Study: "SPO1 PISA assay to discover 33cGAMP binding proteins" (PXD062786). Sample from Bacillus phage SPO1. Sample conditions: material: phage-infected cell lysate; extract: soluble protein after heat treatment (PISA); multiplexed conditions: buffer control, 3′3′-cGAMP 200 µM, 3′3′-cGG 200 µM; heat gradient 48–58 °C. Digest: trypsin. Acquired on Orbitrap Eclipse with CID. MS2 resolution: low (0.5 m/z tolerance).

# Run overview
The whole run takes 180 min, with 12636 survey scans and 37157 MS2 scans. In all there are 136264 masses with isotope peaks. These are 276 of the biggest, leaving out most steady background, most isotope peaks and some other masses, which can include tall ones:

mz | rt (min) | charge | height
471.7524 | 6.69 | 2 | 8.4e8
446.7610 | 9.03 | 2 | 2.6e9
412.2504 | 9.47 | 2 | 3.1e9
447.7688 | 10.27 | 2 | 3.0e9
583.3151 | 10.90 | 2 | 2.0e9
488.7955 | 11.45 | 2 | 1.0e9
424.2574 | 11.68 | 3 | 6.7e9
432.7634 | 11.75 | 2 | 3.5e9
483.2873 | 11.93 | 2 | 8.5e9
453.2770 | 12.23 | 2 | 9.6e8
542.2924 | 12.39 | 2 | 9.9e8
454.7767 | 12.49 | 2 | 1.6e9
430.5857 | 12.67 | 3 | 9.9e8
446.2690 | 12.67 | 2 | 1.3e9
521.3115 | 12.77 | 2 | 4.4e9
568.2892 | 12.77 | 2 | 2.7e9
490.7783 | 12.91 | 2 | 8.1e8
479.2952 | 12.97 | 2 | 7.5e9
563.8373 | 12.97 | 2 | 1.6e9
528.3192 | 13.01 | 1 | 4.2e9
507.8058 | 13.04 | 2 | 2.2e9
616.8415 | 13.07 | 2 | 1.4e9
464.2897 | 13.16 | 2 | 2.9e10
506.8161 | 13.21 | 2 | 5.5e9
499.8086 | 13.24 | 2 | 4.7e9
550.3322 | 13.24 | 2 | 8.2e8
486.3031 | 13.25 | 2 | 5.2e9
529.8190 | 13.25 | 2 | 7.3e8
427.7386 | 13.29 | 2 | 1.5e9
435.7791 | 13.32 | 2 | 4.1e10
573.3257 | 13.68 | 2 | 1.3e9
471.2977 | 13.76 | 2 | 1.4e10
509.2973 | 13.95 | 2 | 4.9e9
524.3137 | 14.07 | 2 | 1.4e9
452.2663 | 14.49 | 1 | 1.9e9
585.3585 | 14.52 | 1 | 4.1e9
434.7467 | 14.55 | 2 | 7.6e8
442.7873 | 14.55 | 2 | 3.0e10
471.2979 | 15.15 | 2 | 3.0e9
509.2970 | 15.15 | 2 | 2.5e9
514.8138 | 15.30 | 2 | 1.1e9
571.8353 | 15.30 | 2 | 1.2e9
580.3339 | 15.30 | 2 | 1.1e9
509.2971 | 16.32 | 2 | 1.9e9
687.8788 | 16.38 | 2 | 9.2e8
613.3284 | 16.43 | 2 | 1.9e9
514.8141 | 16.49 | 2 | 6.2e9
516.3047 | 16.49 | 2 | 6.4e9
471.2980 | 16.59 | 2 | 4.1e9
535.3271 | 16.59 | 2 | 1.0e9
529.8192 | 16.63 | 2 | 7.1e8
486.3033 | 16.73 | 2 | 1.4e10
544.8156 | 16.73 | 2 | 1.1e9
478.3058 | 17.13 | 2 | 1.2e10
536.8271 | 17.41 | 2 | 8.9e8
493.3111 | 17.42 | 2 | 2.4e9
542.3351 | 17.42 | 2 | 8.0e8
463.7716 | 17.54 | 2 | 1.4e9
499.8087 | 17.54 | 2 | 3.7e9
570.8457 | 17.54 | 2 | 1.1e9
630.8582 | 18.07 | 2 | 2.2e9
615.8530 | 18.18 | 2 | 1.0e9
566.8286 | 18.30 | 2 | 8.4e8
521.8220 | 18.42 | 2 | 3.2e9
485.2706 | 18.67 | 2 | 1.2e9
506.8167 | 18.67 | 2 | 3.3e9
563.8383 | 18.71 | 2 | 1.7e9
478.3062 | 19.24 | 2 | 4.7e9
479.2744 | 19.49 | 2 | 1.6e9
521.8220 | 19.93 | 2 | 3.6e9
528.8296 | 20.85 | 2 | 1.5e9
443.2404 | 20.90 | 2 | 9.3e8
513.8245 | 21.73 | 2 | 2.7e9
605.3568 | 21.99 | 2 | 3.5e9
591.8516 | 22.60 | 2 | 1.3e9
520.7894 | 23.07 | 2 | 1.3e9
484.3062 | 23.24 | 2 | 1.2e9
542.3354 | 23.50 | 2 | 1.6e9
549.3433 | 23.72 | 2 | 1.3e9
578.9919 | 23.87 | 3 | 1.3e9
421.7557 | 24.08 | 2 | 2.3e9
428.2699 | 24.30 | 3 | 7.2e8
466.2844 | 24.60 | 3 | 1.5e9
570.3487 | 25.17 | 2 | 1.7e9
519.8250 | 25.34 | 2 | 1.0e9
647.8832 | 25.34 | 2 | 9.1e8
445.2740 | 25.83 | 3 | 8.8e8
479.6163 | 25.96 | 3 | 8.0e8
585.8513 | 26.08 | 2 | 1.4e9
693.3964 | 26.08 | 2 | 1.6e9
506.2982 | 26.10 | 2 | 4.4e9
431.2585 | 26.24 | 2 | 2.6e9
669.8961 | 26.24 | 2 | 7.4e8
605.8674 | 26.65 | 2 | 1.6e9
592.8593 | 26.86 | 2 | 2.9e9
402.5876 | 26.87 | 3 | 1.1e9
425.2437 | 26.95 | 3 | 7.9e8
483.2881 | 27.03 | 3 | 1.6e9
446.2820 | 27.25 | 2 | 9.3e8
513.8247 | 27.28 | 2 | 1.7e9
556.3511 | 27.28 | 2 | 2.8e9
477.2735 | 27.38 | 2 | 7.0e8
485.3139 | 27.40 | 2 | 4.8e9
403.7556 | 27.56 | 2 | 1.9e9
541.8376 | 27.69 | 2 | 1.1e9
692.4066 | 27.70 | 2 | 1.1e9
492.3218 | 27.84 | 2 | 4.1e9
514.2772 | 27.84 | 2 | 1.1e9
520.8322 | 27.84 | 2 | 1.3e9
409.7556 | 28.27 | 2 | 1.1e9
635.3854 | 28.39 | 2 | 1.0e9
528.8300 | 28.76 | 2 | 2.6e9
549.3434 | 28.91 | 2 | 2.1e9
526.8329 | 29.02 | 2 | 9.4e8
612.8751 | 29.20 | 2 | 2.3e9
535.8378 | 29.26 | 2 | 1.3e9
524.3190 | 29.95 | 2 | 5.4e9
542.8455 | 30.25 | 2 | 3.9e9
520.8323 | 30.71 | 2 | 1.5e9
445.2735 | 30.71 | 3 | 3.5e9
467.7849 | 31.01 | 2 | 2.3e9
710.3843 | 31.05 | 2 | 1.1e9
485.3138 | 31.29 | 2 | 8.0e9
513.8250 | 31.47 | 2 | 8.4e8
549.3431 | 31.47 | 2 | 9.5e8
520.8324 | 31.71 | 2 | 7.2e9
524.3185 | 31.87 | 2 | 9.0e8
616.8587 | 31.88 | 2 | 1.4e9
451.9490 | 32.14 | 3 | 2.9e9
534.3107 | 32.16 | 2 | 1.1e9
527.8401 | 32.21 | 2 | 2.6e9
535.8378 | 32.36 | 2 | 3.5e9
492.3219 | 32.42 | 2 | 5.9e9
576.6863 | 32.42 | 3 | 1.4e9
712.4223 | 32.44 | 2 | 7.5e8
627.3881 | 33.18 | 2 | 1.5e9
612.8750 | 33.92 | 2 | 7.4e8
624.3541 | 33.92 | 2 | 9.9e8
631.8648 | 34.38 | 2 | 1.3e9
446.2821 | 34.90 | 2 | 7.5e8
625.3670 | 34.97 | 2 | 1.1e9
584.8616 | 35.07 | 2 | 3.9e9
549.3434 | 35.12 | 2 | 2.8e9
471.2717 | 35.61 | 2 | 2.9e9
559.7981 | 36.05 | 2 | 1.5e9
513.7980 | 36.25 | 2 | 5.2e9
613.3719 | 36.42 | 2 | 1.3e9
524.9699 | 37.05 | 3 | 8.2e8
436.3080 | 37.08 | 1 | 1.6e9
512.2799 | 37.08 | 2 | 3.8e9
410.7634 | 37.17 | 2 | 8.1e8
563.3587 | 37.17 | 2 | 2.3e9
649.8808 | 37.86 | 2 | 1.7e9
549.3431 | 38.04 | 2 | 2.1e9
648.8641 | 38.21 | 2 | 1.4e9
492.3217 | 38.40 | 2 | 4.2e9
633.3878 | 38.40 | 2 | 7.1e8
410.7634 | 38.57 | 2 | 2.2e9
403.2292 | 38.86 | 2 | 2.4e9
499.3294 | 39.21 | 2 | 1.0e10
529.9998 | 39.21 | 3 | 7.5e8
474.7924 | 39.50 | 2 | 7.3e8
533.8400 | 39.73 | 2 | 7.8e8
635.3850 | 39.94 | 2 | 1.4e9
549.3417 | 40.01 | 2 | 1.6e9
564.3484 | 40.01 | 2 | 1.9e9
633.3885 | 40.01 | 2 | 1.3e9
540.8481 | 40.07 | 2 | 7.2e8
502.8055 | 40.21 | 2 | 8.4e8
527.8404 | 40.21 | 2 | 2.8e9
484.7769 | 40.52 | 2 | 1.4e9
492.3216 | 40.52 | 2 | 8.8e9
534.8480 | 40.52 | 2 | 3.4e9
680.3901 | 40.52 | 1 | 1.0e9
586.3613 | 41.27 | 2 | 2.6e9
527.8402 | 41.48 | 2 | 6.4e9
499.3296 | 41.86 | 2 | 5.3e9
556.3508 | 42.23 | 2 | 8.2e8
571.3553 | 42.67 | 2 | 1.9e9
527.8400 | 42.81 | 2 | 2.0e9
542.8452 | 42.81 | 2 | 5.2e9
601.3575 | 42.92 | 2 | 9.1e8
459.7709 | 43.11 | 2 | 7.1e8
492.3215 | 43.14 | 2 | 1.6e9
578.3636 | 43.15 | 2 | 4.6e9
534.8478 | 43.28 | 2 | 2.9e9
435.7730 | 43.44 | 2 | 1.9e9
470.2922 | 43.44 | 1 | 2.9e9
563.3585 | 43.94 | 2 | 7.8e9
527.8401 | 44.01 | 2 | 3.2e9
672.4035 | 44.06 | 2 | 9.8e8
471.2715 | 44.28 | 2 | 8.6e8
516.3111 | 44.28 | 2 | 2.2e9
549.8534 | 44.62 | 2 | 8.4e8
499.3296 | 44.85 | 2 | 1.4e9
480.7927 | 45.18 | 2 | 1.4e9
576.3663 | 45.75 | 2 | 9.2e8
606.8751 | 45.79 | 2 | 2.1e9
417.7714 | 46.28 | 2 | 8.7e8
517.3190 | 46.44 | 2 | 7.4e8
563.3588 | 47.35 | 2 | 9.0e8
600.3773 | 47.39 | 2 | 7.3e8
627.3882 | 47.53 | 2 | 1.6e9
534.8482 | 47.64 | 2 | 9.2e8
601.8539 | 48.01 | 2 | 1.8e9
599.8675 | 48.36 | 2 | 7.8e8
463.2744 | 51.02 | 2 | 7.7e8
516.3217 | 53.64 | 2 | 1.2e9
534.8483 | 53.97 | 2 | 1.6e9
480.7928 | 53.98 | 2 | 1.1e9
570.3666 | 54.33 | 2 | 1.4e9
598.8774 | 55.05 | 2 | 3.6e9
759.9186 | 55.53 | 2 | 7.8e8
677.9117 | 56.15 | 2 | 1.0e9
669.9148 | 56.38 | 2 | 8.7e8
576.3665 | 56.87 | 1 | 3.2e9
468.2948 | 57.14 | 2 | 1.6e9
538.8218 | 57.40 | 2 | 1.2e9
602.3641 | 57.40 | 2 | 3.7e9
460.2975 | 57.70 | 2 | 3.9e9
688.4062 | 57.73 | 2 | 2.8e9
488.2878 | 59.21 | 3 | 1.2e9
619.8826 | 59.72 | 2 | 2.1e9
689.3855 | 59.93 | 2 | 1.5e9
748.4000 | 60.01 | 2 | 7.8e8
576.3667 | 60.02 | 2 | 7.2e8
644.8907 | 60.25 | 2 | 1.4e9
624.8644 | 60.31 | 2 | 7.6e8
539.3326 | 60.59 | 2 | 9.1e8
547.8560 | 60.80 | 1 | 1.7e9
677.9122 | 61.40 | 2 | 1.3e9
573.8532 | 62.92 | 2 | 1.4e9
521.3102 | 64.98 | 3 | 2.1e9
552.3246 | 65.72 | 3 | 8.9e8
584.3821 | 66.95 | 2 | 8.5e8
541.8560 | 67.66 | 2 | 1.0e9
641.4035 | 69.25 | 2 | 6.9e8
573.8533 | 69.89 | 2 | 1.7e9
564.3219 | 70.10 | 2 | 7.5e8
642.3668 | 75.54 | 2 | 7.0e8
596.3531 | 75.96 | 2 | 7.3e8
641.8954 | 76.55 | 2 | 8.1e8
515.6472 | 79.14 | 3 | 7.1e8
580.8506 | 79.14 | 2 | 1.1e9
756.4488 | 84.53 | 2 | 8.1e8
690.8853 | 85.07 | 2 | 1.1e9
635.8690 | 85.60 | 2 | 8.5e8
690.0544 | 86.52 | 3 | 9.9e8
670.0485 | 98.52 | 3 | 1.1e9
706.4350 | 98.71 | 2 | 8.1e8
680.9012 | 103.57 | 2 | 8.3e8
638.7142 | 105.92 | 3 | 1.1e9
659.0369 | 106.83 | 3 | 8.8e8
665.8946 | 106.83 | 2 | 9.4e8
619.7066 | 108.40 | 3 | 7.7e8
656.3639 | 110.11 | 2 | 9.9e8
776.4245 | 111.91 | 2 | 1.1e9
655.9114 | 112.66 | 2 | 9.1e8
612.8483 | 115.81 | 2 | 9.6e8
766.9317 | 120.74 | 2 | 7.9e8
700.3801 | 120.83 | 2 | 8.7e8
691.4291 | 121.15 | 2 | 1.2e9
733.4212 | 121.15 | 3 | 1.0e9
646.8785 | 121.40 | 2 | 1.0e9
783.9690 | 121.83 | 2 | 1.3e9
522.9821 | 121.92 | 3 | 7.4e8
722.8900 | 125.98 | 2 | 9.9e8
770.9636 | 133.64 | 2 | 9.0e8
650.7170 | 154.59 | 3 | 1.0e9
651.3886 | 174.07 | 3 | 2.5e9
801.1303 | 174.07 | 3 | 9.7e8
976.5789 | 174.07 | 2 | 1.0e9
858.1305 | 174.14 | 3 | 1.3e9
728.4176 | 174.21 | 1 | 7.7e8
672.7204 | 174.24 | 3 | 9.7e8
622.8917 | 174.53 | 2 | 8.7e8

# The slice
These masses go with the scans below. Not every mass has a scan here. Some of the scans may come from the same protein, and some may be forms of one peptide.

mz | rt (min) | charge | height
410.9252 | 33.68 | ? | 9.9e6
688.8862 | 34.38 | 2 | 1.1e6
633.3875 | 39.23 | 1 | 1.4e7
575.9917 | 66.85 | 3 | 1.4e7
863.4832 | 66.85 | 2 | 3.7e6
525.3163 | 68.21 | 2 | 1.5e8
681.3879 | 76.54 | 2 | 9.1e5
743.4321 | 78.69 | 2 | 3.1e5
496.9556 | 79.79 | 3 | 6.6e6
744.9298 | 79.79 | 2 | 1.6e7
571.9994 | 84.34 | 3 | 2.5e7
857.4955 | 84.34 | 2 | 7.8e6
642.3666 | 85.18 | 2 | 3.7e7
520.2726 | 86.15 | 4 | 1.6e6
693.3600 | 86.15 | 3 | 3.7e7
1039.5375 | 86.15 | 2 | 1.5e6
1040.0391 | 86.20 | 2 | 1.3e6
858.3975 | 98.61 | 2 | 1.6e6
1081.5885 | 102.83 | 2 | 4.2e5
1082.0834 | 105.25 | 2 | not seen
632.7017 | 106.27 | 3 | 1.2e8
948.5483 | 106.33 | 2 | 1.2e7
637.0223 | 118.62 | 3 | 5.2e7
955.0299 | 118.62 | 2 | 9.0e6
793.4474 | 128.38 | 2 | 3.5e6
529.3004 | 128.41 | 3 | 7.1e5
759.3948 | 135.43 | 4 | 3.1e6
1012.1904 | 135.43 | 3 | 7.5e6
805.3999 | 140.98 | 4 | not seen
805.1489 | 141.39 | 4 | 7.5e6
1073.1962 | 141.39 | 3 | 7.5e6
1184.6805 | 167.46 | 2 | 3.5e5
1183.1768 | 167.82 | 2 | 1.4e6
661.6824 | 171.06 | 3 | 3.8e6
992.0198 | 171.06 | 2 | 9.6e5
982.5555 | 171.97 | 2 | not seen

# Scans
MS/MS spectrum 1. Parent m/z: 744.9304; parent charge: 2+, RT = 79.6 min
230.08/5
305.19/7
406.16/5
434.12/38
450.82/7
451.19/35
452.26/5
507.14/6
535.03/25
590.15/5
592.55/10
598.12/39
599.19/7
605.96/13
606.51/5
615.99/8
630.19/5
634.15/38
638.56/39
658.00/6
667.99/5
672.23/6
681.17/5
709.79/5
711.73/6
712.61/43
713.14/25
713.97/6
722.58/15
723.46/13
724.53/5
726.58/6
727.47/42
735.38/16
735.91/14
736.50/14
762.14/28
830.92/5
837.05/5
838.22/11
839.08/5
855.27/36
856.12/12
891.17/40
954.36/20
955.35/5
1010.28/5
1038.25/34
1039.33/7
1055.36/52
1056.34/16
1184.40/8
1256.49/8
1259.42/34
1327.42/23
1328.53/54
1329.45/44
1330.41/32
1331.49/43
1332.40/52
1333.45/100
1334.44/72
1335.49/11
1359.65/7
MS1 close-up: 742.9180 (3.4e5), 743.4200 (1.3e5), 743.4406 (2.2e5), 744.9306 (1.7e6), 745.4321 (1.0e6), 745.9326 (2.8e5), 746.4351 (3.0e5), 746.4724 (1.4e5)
Likeliest peptide: (+304.21)-ETVQEFK(+304.21), 99%
Fragment ions: 406.16 a1, 434.12 b1, 451.19 y1, 452.26 y1 isotope, 507.14 a2, 535.03 b2, 598.12 y2, 599.19 y2 isotope, 605.96 a3, 615.99 b3-H2O, 634.15 b3, 727.47 y3, 735.91 precursor-H2O++, 762.14 b4, 838.22 y4-NH3, 839.08 y4-NH3 isotope, 855.27 y4, 856.12 y4 isotope, 891.17 b5, 954.36 y5, 955.35 y5 isotope, 1010.28 a6, 1038.25 b6, 1039.33 b6 isotope, 1055.36 y6, 1056.34 y6 isotope

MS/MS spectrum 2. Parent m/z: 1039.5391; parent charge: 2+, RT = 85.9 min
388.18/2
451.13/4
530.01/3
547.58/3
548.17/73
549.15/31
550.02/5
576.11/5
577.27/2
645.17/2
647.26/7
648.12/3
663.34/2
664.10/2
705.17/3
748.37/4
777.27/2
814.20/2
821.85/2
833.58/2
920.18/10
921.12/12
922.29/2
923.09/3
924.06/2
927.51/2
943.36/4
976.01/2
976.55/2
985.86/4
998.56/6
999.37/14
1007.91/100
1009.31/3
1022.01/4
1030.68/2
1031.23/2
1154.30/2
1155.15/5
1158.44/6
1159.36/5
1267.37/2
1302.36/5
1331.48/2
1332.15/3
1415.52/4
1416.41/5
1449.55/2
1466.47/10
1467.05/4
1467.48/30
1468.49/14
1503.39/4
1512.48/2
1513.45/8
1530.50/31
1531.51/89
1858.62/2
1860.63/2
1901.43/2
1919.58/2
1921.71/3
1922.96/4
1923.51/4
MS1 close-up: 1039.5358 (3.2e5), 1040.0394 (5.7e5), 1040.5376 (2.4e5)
Likeliest peptide: (+304.21)-GTIATGDSFM(+15.99)NDPK(+304.21), 99%
Fragment ions: 451.13 y1, 548.17 y2 or a3, 576.11 b3, 577.27 b3 isotope, 647.26 b4, 648.12 b4 isotope, 663.34 y3, 748.37 b5, 920.18 b7, 1154.30 b9, 1158.44 y7, 1159.36 y7 isotope, 1415.52 b11, 1512.48 b12-H2O, 1513.45 b12-NH3, 1530.50 b12

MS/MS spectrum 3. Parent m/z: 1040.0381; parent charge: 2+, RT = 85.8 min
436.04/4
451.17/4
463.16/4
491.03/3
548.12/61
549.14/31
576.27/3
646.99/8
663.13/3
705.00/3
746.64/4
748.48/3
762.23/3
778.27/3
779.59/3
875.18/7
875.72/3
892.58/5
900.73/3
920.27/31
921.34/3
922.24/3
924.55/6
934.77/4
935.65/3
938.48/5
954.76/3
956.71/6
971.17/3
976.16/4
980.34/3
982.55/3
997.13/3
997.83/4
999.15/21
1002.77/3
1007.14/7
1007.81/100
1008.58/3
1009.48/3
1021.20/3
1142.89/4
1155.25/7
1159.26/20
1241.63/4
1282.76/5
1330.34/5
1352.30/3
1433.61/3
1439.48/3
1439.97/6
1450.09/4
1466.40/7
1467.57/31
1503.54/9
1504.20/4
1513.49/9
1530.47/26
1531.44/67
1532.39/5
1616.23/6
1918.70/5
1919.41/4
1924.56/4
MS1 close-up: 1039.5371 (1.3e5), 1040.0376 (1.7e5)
Likeliest peptide: (+304.21)-GTIATGDSFM(+15.99)NDPK(+304.21) at M+1, 95%
Fragment ions: 451.17 y1, 463.16 b2, 548.12 y2 or a3, 576.27 b3, 663.13 y3, 920.27 b7, 921.34 b7 isotope, 1007.14 b8, 1330.34 y9, 1513.49 b12-NH3, 1530.47 b12

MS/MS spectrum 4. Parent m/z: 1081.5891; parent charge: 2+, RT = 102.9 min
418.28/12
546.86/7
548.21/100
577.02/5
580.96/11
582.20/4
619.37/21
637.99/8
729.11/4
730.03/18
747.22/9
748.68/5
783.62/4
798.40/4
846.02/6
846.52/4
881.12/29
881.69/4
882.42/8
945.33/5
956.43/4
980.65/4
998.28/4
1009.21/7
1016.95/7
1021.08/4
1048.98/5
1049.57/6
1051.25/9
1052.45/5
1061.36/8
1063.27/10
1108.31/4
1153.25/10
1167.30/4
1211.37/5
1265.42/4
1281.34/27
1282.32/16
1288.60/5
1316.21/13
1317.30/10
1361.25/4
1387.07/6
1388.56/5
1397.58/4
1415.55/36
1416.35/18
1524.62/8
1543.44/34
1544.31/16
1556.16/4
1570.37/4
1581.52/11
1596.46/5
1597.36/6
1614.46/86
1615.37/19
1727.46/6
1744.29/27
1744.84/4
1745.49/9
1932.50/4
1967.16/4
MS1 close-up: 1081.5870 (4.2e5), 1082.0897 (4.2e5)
Likeliest peptide: (+304.21)-IYGGADNGTYVQAPK(+304.21), 99%
Fragment ions: 418.28 b1, 548.21 y2, 580.96 b2, 619.37 y3, 637.99 b3, 729.11 y4-H2O, 730.03 y4-NH3, 747.22 y4, 881.12 b6, 1009.21 y6, 1153.25 b9, 1167.30 y8, 1281.34 y9, 1282.32 y9 isotope, 1316.21 b10, 1317.30 b10 isotope, 1397.58 b11-H2O, 1415.55 b11, 1524.62 y12, 1543.44 b12, 1544.31 b12 isotope, 1581.52 y13, 1596.46 b13-H2O, 1597.36 b13-NH3, 1614.46 b13, 1615.37 b13 isotope, 1727.46 y14-NH3

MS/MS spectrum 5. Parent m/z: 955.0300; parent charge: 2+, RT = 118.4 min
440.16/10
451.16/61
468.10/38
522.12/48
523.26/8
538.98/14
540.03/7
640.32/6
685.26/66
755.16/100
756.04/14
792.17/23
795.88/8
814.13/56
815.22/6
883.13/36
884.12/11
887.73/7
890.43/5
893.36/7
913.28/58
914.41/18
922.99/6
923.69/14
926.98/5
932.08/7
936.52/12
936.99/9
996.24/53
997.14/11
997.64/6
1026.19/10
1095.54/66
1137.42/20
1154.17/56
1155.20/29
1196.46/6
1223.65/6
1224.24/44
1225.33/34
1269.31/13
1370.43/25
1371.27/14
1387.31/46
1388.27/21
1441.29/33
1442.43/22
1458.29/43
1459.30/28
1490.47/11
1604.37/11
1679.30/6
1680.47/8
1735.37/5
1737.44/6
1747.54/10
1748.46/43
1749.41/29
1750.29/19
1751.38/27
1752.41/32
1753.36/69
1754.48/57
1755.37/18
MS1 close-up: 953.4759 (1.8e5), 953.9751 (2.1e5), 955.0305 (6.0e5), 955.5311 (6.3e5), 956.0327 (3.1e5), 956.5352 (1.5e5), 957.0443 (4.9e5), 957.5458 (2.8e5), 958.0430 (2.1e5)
Likeliest peptide: (+304.21)-YATDQIVEYAK(+304.21), 99%
Fragment ions: 440.16 a1, 451.16 y1, 468.10 b1, 522.12 y2, 523.26 y2 isotope, 538.98 b2, 540.03 b2 isotope, 640.32 b3, 685.26 y3, 755.16 b4, 756.04 b4 isotope, 814.13 y4, 815.22 y4 isotope, 883.13 b5, 884.12 b5 isotope, 913.28 y5, 914.41 y5 isotope, 996.24 b6, 997.14 b6 isotope, 1026.19 y6, 1095.54 b7, 1137.42 y7-NH3, 1196.46 a8, 1224.24 b8, 1225.33 b8 isotope, 1269.31 y8, 1370.43 y9, 1371.27 y9 isotope, 1387.31 b9, 1388.27 b9 isotope, 1441.29 y10, 1442.43 y10 isotope, 1458.29 b10, 1459.30 b10 isotope

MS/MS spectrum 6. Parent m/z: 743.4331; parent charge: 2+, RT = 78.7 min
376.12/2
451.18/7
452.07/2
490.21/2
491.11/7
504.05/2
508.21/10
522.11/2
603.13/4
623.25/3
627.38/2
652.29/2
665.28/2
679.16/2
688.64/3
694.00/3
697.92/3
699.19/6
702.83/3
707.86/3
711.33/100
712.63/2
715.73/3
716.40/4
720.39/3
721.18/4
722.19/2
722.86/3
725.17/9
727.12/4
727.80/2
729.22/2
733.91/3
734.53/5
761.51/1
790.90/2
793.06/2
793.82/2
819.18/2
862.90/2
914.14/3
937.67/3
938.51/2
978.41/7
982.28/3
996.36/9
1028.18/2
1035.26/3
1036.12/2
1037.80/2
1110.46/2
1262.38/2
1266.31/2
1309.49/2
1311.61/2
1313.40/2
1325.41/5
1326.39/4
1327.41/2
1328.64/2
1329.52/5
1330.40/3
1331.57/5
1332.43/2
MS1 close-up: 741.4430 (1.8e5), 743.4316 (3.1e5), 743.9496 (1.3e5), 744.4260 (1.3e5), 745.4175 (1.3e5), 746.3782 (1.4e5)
Likeliest peptide: unassigned

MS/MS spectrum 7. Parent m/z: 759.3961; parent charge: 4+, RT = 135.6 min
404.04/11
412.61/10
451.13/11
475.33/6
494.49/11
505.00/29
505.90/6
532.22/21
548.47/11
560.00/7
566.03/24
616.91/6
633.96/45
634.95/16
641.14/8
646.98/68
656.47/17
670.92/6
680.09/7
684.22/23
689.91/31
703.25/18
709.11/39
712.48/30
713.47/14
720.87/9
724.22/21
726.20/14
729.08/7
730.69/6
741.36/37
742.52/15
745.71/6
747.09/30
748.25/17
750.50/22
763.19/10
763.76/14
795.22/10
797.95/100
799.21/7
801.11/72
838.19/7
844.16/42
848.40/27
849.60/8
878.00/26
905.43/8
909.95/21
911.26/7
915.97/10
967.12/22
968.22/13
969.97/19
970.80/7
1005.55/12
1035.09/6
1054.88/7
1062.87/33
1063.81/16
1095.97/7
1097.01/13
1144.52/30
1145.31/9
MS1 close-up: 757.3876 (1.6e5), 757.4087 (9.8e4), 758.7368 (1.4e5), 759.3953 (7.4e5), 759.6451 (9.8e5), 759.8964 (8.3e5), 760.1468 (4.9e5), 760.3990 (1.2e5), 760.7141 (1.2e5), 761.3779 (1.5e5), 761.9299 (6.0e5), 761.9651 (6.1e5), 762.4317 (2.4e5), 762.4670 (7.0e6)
Likeliest peptide: (+304.21)-SK(+304.21)PFENLGITNEEGYIETNDR, 99%
Fragment ions: 404.04 y3, 412.61 b2++, 505.00 y4, 505.90 y4 isotope, 548.47 y9++, 616.91 y5-NH3, 633.96 y5, 634.95 y5 isotope, 720.87 y12++, 729.08 y6-H2O, 741.36 b8++, 747.09 y6, 748.25 y6 isotope, 797.95 b9++, 848.40 b10++, 905.43 b11++, 967.12 y8, 968.22 y8 isotope, 969.97 b12++, 1062.87 b14++, 1144.52 b15++

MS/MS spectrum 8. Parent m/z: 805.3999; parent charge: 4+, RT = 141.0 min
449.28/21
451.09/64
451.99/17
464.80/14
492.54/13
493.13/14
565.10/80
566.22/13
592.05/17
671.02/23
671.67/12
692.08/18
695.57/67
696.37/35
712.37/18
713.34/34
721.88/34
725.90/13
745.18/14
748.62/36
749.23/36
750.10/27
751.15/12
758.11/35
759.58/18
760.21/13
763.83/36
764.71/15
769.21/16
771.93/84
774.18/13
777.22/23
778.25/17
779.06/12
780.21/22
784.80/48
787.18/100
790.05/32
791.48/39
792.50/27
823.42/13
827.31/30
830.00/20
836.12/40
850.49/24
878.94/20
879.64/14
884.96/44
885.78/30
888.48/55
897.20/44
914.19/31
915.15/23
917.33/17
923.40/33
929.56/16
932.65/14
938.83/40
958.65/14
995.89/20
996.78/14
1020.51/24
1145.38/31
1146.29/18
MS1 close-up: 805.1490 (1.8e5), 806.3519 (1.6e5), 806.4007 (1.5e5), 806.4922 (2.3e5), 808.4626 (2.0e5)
Likeliest peptide: (+304.21)-STVSAFSDQYQQETGDQLTDFNK(+304.21) at M+1, 99%
Fragment ions: 451.09 y1, 451.99 y1 isotope, 464.80 y5++, 493.13 b2, 565.10 y2, 566.22 y2 isotope, 592.05 b3, 712.37 y3, 721.88 y10++, 759.58 b11++, 827.31 y4, 850.49 y12++, 888.48 b13++, 897.20 b6, 914.19 y13++, 938.83 b14++, 995.89 y14++, 1145.38 b18++

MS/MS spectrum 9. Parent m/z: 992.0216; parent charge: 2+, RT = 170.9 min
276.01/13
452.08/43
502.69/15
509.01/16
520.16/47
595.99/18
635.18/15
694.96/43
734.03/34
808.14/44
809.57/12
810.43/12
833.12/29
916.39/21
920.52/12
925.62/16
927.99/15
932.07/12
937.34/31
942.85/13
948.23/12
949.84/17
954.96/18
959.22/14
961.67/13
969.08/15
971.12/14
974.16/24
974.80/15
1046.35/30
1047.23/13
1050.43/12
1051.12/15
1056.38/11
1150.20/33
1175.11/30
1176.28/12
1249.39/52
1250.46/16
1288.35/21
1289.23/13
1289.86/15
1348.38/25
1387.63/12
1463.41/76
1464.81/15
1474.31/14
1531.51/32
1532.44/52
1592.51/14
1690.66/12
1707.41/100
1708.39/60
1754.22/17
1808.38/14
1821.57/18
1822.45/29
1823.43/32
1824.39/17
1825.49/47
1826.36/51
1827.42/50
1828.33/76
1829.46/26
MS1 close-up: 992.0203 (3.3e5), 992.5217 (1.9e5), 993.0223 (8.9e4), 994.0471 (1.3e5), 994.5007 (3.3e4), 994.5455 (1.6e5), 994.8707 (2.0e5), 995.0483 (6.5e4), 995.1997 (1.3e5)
Likeliest peptide: (+304.21)-FGSVLENVVVDEDTR, 99%
Fragment ions: 276.01 y2, 452.08 b1, 509.01 b2, 520.16 y4, 595.99 b3, 635.18 y5, 694.96 b4, 734.03 y6, 808.14 b5, 833.12 y7, 932.07 y8, 937.34 b6, 1046.35 y9, 1047.23 y9 isotope, 1051.12 b7, 1150.20 b8, 1175.11 y10, 1176.28 y10 isotope, 1249.39 b9, 1250.46 b9 isotope, 1288.35 y11, 1289.23 y11 isotope, 1348.38 b10, 1387.63 y12, 1463.41 b11, 1474.31 y13, 1531.51 y14, 1592.51 b12, 1690.66 b13-NH3, 1707.41 b13, 1708.39 b13 isotope

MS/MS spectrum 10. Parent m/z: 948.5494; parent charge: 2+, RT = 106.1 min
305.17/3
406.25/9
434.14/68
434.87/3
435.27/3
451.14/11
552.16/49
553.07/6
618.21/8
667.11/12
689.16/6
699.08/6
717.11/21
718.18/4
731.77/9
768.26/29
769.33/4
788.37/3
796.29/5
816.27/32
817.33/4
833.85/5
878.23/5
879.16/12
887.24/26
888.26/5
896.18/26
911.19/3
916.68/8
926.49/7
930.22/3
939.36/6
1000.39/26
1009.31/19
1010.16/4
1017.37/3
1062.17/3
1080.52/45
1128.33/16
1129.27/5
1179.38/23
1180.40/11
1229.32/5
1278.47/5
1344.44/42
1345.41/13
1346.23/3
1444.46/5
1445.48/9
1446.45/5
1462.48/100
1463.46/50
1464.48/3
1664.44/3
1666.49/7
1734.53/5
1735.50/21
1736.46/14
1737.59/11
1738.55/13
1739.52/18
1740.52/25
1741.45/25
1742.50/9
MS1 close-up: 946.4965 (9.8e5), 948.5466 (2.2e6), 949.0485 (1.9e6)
Likeliest peptide: (+304.21)-EPSVVALQTDTK(+304.21), 99%
Fragment ions: 406.25 a1, 434.14 b1, 451.14 y1, 552.16 y2, 553.07 y2 isotope, 618.21 b3, 667.11 y3, 689.16 a4, 699.08 b4-H2O, 717.11 b4, 718.18 b4 isotope, 731.77 y11++, 768.26 y4, 769.33 y4 isotope, 788.37 a5, 816.27 b5, 817.33 b5 isotope, 878.23 y5-H2O, 879.16 y5-NH3, 887.24 b6, 888.26 b6 isotope, 896.18 y5, 939.36 precursor-H2O++, 1000.39 b7, 1009.31 y6, 1010.16 y6 isotope, 1080.52 y7, 1128.33 b8, 1129.27 b8 isotope, 1179.38 y8, 1180.40 y8 isotope, 1229.32 b9, 1278.47 y9, 1344.44 b10, 1345.41 b10 isotope, 1444.46 y11-H2O, 1445.48 b11, 1446.45 b11 isotope, 1462.48 y11, 1463.46 y11 isotope

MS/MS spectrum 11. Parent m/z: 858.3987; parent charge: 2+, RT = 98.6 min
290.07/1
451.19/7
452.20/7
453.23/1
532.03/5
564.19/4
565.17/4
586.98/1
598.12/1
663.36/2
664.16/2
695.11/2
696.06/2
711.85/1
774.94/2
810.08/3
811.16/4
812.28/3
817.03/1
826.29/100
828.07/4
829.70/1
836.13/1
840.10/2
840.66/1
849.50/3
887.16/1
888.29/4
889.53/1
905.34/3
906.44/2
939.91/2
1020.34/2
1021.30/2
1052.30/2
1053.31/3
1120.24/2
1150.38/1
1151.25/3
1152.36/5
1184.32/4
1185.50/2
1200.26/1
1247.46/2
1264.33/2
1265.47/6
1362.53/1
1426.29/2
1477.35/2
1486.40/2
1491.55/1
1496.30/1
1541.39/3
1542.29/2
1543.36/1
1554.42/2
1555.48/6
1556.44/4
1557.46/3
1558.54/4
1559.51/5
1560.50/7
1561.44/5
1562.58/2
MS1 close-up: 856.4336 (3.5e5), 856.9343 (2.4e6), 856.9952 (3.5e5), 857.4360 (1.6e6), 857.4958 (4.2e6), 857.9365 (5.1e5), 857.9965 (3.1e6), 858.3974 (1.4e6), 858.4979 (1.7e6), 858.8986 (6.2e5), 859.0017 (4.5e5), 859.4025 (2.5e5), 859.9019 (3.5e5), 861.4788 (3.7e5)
Likeliest peptide: (+304.21)-FYM(+15.99)SYGDIEDR, 85%
Fragment ions: 532.03 y4, 1184.32 b7, 1185.50 b7 isotope, 1247.46 y10-NH3, 1264.33 y10, 1541.39 b10, 1542.29 b10 isotope

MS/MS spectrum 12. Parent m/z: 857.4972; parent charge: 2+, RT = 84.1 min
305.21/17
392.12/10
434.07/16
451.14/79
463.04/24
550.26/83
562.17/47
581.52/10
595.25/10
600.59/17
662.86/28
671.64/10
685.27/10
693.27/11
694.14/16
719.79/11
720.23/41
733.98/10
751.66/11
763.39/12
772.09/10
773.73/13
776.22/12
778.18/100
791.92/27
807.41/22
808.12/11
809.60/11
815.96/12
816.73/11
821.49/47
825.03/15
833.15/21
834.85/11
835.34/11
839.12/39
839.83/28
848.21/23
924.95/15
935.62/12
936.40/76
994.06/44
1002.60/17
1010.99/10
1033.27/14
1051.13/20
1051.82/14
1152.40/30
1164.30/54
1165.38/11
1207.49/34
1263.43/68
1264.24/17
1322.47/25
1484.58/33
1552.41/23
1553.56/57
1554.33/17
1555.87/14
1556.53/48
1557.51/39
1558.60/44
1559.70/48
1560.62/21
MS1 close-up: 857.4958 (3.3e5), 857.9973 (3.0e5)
Likeliest peptide: (+304.21)-SAVTDSEGIVK(+304.21), 99%
Fragment ions: 392.12 b1, 434.07 y1-NH3, 451.14 y1, 463.04 b2, 550.26 y2, 562.17 b3, 720.23 y4, 778.18 b5, 848.21 precursor-H2O++, 936.40 y6, 1033.27 b8-H2O, 1152.40 y8, 1164.30 b9, 1165.38 b9 isotope, 1263.43 b10, 1264.24 b10 isotope, 1322.47 y10

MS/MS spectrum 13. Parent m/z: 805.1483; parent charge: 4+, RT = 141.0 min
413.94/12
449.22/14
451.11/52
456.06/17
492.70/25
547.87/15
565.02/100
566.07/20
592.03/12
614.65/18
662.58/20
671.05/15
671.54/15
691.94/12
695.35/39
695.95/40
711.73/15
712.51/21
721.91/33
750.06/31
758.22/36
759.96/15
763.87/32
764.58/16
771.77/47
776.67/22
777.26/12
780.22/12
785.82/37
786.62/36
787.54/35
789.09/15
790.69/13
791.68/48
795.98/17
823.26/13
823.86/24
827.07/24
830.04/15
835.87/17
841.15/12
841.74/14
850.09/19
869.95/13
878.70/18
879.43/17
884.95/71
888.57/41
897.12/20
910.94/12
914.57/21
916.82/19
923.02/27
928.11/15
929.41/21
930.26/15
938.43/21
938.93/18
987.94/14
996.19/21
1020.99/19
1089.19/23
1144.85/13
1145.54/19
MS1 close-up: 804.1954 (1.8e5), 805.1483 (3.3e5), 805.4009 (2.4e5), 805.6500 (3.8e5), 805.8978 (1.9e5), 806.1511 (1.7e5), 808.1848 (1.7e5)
Likeliest peptide: (+304.21)-STVSAFSDQYQQETGDQLTDFNK(+304.21), 99%
Fragment ions: 451.11 y1, 565.02 y2, 566.07 y2 isotope, 592.03 b3, 750.06 b5, 823.86 b12++, 827.07 y4, 850.09 y12++, 888.57 b13++, 897.12 b6, 928.11 y5, 938.93 b14++, 1145.54 b18++

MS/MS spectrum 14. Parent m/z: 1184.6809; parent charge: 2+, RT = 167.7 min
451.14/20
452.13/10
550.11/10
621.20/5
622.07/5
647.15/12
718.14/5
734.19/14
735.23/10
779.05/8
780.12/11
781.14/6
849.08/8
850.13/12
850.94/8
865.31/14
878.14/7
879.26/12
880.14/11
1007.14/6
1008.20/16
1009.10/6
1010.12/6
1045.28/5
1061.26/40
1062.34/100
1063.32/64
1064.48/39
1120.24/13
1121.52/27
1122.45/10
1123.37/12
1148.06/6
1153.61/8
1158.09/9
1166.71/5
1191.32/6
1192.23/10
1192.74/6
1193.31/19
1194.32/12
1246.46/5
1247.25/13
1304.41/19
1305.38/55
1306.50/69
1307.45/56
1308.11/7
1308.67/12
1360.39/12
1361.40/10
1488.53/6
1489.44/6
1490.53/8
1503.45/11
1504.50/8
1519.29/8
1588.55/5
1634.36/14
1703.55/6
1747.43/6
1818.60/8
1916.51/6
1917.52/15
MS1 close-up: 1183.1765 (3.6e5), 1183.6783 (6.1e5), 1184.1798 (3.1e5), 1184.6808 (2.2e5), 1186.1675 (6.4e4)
Likeliest peptide: (+304.21)-TTTGNVELAIPDDLAVK(+304.21) at M+3, 85% / (+304.21)-TTTGN(+0.98)VELAIPDDLAVK(+304.21) at M+2, 15%
Fragment ions (top candidate): 451.14 y1, 550.11 y2, 621.20 y3, 647.15 b4-H2O, 734.19 y4, 779.05 b5, 849.08 y5, 850.13 a6, 878.14 b6, 879.26 y14++, 1007.14 b7, 1061.26 y7, 1120.24 b8, 1191.32 b9, 1304.41 b10, 1488.53 a12

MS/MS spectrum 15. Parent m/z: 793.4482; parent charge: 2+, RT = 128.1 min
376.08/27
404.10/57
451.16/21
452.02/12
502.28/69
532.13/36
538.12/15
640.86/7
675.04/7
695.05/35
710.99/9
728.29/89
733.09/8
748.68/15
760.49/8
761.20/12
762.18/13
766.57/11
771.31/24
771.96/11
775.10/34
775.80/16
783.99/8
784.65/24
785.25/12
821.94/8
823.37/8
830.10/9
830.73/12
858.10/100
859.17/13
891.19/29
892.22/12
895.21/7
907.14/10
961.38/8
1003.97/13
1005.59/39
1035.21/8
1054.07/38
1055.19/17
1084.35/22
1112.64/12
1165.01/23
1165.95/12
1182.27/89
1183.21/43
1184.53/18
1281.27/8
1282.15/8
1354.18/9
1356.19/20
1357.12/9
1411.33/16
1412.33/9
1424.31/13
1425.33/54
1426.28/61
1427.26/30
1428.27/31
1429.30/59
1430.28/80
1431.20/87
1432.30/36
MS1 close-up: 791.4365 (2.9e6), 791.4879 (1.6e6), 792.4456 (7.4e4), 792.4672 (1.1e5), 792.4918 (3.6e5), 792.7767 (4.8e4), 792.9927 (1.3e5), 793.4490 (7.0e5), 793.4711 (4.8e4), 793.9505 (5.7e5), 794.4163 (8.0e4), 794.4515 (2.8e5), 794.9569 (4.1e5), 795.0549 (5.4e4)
Likeliest peptide: (+304.21)-VQYYPETLIR, 98%
Fragment ions: 376.08 a1, 404.10 b1, 502.28 y4, 532.13 b2, 695.05 b3, 728.29 y6, 830.10 a4, 858.10 b4, 859.17 b4 isotope, 891.19 y7, 892.22 y7 isotope, 1054.07 y8, 1055.19 y8 isotope, 1084.35 b6, 1182.27 y9, 1183.21 y9 isotope, 1281.27 b8-NH3, 1411.33 b9, 1412.33 b9 isotope

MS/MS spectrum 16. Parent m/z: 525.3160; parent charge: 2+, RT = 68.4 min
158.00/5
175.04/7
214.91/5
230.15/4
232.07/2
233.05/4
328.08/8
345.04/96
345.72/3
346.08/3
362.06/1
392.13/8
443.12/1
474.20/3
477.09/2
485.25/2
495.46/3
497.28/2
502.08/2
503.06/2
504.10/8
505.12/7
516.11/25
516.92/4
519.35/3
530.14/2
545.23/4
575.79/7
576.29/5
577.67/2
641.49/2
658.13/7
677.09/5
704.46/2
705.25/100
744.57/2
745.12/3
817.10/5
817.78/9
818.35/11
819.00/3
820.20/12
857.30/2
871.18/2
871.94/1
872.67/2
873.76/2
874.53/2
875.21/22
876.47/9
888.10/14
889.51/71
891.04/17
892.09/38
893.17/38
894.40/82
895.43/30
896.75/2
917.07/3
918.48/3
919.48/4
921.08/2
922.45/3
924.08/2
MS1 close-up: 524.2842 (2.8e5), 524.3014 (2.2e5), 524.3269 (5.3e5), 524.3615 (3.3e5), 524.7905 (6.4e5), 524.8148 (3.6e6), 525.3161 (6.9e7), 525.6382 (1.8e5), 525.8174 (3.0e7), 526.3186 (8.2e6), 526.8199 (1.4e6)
Likeliest peptide: (+304.21)-SLAELGR, 99%
Fragment ions: 158.00 y1-NH3, 175.04 y1, 214.91 y2-NH3, 232.07 y2, 328.08 y3-NH3, 345.04 y3, 392.13 b1, 474.20 y4, 477.09 a2, 516.11 precursor-H2O++, 545.23 y5, 576.29 b3, 658.13 y6, 705.25 b4, 818.35 b5, 875.21 b6

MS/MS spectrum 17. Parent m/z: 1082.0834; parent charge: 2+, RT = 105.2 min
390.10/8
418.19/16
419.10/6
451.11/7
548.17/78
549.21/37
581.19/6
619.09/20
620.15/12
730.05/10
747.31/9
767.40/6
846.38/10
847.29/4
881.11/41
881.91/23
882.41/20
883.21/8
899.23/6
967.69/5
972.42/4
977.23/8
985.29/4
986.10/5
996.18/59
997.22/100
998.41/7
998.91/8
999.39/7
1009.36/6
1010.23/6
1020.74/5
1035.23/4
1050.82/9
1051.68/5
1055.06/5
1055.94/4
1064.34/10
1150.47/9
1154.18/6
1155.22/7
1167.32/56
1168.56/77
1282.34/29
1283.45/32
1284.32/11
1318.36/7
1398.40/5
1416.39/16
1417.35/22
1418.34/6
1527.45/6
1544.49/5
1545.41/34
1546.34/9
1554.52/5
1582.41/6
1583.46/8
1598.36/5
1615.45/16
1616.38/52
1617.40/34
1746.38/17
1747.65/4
Against scan 4, the neutral mass is about 0.99 Da heavier. The peaks in common include that scan's b1, b2, b6, y2, y3, y4, y6 and y8.
Likeliest peptide: (+304.21)-IYGGADN(+0.98)GTYVQAPK(+304.21), 95%
Fragment ions: 390.10 a1, 418.19 b1, 419.10 b1 isotope, 451.11 y1, 548.17 y2, 549.21 y2 isotope, 581.19 b2, 619.09 y3, 730.05 y4-NH3, 747.31 y4, 846.38 y5, 847.29 y5 isotope, 881.11 b6, 996.18 b7, 1009.36 y6, 1035.23 b8-H2O, 1150.47 y8-NH3, 1154.18 b9, 1167.32 y8, 1282.34 y9, 1398.40 b11-H2O, 1416.39 b11, 1527.45 b12-NH3, 1544.49 b12, 1582.41 y13, 1598.36 b13-NH3, 1615.45 b13

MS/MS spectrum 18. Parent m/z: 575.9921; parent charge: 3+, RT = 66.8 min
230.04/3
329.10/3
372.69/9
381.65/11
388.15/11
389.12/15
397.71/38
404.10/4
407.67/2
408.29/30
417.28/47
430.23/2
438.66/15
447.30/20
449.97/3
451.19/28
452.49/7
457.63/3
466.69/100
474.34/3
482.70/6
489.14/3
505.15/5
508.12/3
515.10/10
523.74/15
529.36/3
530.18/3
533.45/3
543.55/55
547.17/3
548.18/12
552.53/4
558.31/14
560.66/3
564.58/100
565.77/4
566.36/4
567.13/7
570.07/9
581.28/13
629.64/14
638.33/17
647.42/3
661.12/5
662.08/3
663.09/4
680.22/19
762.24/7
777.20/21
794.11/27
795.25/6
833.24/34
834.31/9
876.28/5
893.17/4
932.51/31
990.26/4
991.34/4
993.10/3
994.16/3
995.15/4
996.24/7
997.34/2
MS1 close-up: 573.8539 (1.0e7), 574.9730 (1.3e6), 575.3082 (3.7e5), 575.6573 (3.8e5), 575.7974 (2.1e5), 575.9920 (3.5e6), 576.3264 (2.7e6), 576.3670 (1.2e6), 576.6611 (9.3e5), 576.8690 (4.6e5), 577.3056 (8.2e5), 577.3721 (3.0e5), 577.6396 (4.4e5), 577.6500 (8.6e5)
Likeliest peptide: (+304.21)-ELNTAVNDNK(+304.21), 99%
Protein: Gp0.32 (0.32, B6V2X3)
Fragment ions: 381.65 b4++, 397.71 y4++, 408.29 b5-H2O++, 417.28 b5++, 438.66 y5-NH3++ or y5-H2O++, 447.30 y5++, 451.19 y1, 466.69 b6++, 482.70 y6++, 523.74 b7++, 533.45 y7++, 548.18 y2-NH3, 570.07 precursor-H2O+++, 581.28 b8++ or y8-H2O++, 661.12 b3, 680.22 y3, 762.24 b4, 777.20 y4-NH3, 794.11 y4, 795.25 y4 isotope, 833.24 b5, 834.31 b5 isotope, 932.51 b6

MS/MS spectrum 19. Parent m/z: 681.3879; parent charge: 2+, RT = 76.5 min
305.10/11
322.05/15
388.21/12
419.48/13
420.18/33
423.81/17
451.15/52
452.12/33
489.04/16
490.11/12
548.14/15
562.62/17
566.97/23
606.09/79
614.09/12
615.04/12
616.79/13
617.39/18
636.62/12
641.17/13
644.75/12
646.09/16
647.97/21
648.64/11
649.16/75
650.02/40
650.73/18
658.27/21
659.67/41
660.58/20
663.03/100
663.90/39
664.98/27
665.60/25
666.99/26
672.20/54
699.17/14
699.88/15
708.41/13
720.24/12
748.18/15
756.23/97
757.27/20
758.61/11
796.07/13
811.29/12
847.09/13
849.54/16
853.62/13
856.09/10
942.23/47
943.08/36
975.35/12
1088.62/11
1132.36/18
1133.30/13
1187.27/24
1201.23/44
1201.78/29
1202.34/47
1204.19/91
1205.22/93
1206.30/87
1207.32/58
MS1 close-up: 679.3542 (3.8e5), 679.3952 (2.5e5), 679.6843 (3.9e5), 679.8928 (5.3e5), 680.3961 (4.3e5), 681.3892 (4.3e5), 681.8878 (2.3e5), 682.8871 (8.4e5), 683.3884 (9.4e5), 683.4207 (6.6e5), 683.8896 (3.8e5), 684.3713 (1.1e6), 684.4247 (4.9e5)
Likeliest peptide: (+304.21)-DADAAVQIVR, 98%
Fragment ions: 420.18 b1, 606.09 b3, 614.09 y5, 649.16 a4, 672.20 precursor-H2O++, 748.18 b5, 756.23 y7, 757.27 y7 isotope, 847.09 b6, 942.23 y9, 943.08 y9 isotope, 975.35 b7, 1187.27 b9

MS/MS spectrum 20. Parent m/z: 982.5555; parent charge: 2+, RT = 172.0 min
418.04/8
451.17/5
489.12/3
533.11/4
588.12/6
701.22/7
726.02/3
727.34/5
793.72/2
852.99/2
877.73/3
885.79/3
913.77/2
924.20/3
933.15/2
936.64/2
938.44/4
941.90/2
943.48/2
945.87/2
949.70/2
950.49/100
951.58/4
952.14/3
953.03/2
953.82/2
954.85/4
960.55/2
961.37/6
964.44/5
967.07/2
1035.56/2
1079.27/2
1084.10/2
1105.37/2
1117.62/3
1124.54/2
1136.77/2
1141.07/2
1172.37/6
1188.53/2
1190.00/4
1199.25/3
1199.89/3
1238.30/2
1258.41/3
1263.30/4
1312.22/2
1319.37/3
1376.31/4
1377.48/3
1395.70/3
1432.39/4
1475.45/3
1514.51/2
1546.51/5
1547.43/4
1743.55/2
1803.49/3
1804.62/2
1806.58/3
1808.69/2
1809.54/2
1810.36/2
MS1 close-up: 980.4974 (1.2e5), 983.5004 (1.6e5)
Likeliest peptide: (+304.21)-LAVIGAM(+15.99)EEEVTILR, 90%
Fragment ions: 418.04 b1, 489.12 b2, 588.12 b3, 701.22 b4, 1105.37 b8, 1263.30 y11, 1475.45 y13

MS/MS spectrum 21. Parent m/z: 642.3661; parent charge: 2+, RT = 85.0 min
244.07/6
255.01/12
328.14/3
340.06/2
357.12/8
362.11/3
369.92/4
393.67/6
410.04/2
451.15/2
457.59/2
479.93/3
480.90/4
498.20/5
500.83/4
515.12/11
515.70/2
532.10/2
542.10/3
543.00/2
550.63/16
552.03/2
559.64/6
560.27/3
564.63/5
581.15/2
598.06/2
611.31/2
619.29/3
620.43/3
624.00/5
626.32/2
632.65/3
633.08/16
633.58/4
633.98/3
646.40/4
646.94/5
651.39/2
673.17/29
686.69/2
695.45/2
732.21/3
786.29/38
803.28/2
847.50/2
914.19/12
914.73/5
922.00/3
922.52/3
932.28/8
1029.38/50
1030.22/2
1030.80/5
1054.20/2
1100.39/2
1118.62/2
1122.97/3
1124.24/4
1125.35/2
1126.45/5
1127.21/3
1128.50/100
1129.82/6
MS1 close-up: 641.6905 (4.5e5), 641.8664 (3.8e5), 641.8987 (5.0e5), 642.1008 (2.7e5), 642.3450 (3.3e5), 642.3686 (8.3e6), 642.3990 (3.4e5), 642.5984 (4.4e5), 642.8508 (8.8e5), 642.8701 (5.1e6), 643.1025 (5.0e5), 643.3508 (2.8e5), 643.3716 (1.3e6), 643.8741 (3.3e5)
Likeliest peptide: (+304.21)-GPTLIQDVH, 99%
Fragment ions: 255.01 y2, 362.11 b1, 369.92 y3, 542.10 b3-H2O, 560.27 b3, 633.08 precursor-H2O++, 673.17 b4, 786.29 b5, 914.19 b6, 1029.38 b7, 1030.22 b7 isotope, 1128.50 b8

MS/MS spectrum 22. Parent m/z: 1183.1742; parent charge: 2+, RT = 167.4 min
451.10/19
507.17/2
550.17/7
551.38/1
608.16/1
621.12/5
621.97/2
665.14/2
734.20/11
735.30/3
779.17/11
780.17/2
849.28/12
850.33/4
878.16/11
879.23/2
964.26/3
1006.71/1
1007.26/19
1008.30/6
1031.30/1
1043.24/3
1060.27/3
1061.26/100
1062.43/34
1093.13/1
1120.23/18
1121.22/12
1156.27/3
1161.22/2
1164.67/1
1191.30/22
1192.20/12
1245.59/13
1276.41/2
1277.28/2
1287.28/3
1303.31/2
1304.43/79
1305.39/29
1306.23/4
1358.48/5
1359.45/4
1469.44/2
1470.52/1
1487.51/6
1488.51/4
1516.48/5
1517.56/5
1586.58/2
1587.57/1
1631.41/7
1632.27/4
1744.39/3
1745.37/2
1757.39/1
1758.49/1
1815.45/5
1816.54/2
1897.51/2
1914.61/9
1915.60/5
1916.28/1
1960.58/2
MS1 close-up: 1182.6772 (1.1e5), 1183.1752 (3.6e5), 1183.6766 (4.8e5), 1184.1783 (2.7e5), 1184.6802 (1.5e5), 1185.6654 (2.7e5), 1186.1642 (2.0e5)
Likeliest peptide: (+304.21)-TTTGNVELAIPDDLAVK(+304.21), 99%
Fragment ions: 451.10 y1, 550.17 y2, 621.12 y3, 621.97 y3 isotope, 734.20 y4, 735.30 y4 isotope, 779.17 b5, 780.17 b5 isotope, 849.28 y5, 878.16 b6, 964.26 y6, 1007.26 b7, 1008.30 b7 isotope, 1043.24 y7-H2O, 1061.26 y7, 1062.43 y7 isotope, 1120.23 b8, 1121.22 b8 isotope, 1156.27 y8-H2O, 1191.30 b9, 1192.20 b9 isotope, 1245.59 y9, 1276.41 a10, 1287.28 b10-NH3, 1304.43 b10, 1305.39 b10 isotope, 1358.48 y10, 1359.45 y10 isotope, 1469.44 y11-H2O, 1487.51 y11, 1516.48 b12, 1517.56 b12 isotope, 1586.58 y12, 1587.57 y12 isotope, 1631.41 b13, 1632.27 b13 isotope, 1914.61 b16, 1915.60 b16 isotope

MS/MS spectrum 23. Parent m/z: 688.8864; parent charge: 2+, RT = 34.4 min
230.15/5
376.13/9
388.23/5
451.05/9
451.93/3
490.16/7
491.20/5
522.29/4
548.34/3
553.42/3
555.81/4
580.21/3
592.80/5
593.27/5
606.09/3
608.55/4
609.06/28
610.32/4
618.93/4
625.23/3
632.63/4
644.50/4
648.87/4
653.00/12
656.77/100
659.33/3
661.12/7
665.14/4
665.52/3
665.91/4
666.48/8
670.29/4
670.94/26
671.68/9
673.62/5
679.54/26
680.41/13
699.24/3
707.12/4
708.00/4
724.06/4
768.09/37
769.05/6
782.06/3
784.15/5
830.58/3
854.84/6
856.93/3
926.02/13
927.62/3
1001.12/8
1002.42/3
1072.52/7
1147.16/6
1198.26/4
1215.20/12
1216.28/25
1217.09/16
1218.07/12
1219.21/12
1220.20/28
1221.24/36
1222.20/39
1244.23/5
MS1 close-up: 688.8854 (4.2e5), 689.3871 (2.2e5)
Likeliest peptide: (+304.21)-ANYDSAK(+304.21), 98%
Fragment ions: 376.13 b1, 451.05 y1, 451.93 y1 isotope, 490.16 b2, 609.06 y3, 625.23 a3, 653.00 b3, 679.54 precursor-H2O++, 707.12 y4-NH3, 724.06 y4, 768.09 b4, 769.05 b4 isotope, 926.02 b6, 1001.12 y6

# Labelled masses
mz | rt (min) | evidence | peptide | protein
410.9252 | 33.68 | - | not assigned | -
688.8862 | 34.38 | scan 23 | (+304.21)-ANYDSAK(+304.21) | -
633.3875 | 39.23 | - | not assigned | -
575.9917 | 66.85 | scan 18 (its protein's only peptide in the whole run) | (+304.21)-ELNTAVNDNK(+304.21) | Gp0.32 (B6V2X3) (rests on one peptide)
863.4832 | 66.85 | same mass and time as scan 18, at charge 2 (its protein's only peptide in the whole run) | (+304.21)-ELNTAVNDNK(+304.21) | Gp0.32 (B6V2X3) (rests on one peptide)
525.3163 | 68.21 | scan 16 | (+304.21)-SLAELGR | -
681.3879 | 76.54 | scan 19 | (+304.21)-DADAAVQIVR | -
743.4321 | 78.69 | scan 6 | not assigned | -
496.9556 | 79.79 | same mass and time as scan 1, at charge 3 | (+304.21)-ETVQEFK(+304.21) | -
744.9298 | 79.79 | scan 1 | (+304.21)-ETVQEFK(+304.21) | -
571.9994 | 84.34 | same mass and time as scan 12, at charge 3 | (+304.21)-SAVTDSEGIVK(+304.21) | -
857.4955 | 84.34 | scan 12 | (+304.21)-SAVTDSEGIVK(+304.21) | -
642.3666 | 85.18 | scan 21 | (+304.21)-GPTLIQDVH | -
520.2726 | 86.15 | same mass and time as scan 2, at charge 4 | (+304.21)-GTIATGDSFM(+15.99)NDPK(+304.21) | -
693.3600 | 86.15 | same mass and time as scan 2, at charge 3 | (+304.21)-GTIATGDSFM(+15.99)NDPK(+304.21) | -
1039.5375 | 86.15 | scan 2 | (+304.21)-GTIATGDSFM(+15.99)NDPK(+304.21) | -
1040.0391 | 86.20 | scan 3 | (+304.21)-GTIATGDSFM(+15.99)NDPK(+304.21) at M+1 | -
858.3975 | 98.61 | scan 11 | (+304.21)-FYM(+15.99)SYGDIEDR | -
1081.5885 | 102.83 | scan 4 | (+304.21)-IYGGADNGTYVQAPK(+304.21) | -
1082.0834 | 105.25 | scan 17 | (+304.21)-IYGGADN(+0.98)GTYVQAPK(+304.21) | -
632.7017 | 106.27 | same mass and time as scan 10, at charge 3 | (+304.21)-EPSVVALQTDTK(+304.21) | -
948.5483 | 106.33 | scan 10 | (+304.21)-EPSVVALQTDTK(+304.21) | -
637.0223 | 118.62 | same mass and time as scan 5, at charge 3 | (+304.21)-YATDQIVEYAK(+304.21) | -
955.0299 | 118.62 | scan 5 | (+304.21)-YATDQIVEYAK(+304.21) | -
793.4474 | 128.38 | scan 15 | (+304.21)-VQYYPETLIR | -
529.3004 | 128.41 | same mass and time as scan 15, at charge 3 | (+304.21)-VQYYPETLIR | -
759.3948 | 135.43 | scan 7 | (+304.21)-SK(+304.21)PFENLGITNEEGYIETNDR | -
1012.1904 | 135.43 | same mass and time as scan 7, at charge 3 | (+304.21)-SK(+304.21)PFENLGITNEEGYIETNDR | -
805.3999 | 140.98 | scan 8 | (+304.21)-STVSAFSDQYQQETGDQLTDFNK(+304.21) at M+1 | -
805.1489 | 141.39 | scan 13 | (+304.21)-STVSAFSDQYQQETGDQLTDFNK(+304.21) | -
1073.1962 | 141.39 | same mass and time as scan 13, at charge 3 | (+304.21)-STVSAFSDQYQQETGDQLTDFNK(+304.21) | -
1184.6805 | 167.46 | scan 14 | (+304.21)-TTTGNVELAIPDDLAVK(+304.21) at M+3 | -
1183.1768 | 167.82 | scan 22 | (+304.21)-TTTGNVELAIPDDLAVK(+304.21) | -
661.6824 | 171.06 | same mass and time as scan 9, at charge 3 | (+304.21)-FGSVLENVVVDEDTR | -
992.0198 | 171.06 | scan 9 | (+304.21)-FGSVLENVVVDEDTR | -
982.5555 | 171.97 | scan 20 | (+304.21)-LAVIGAM(+15.99)EEEVTILR | -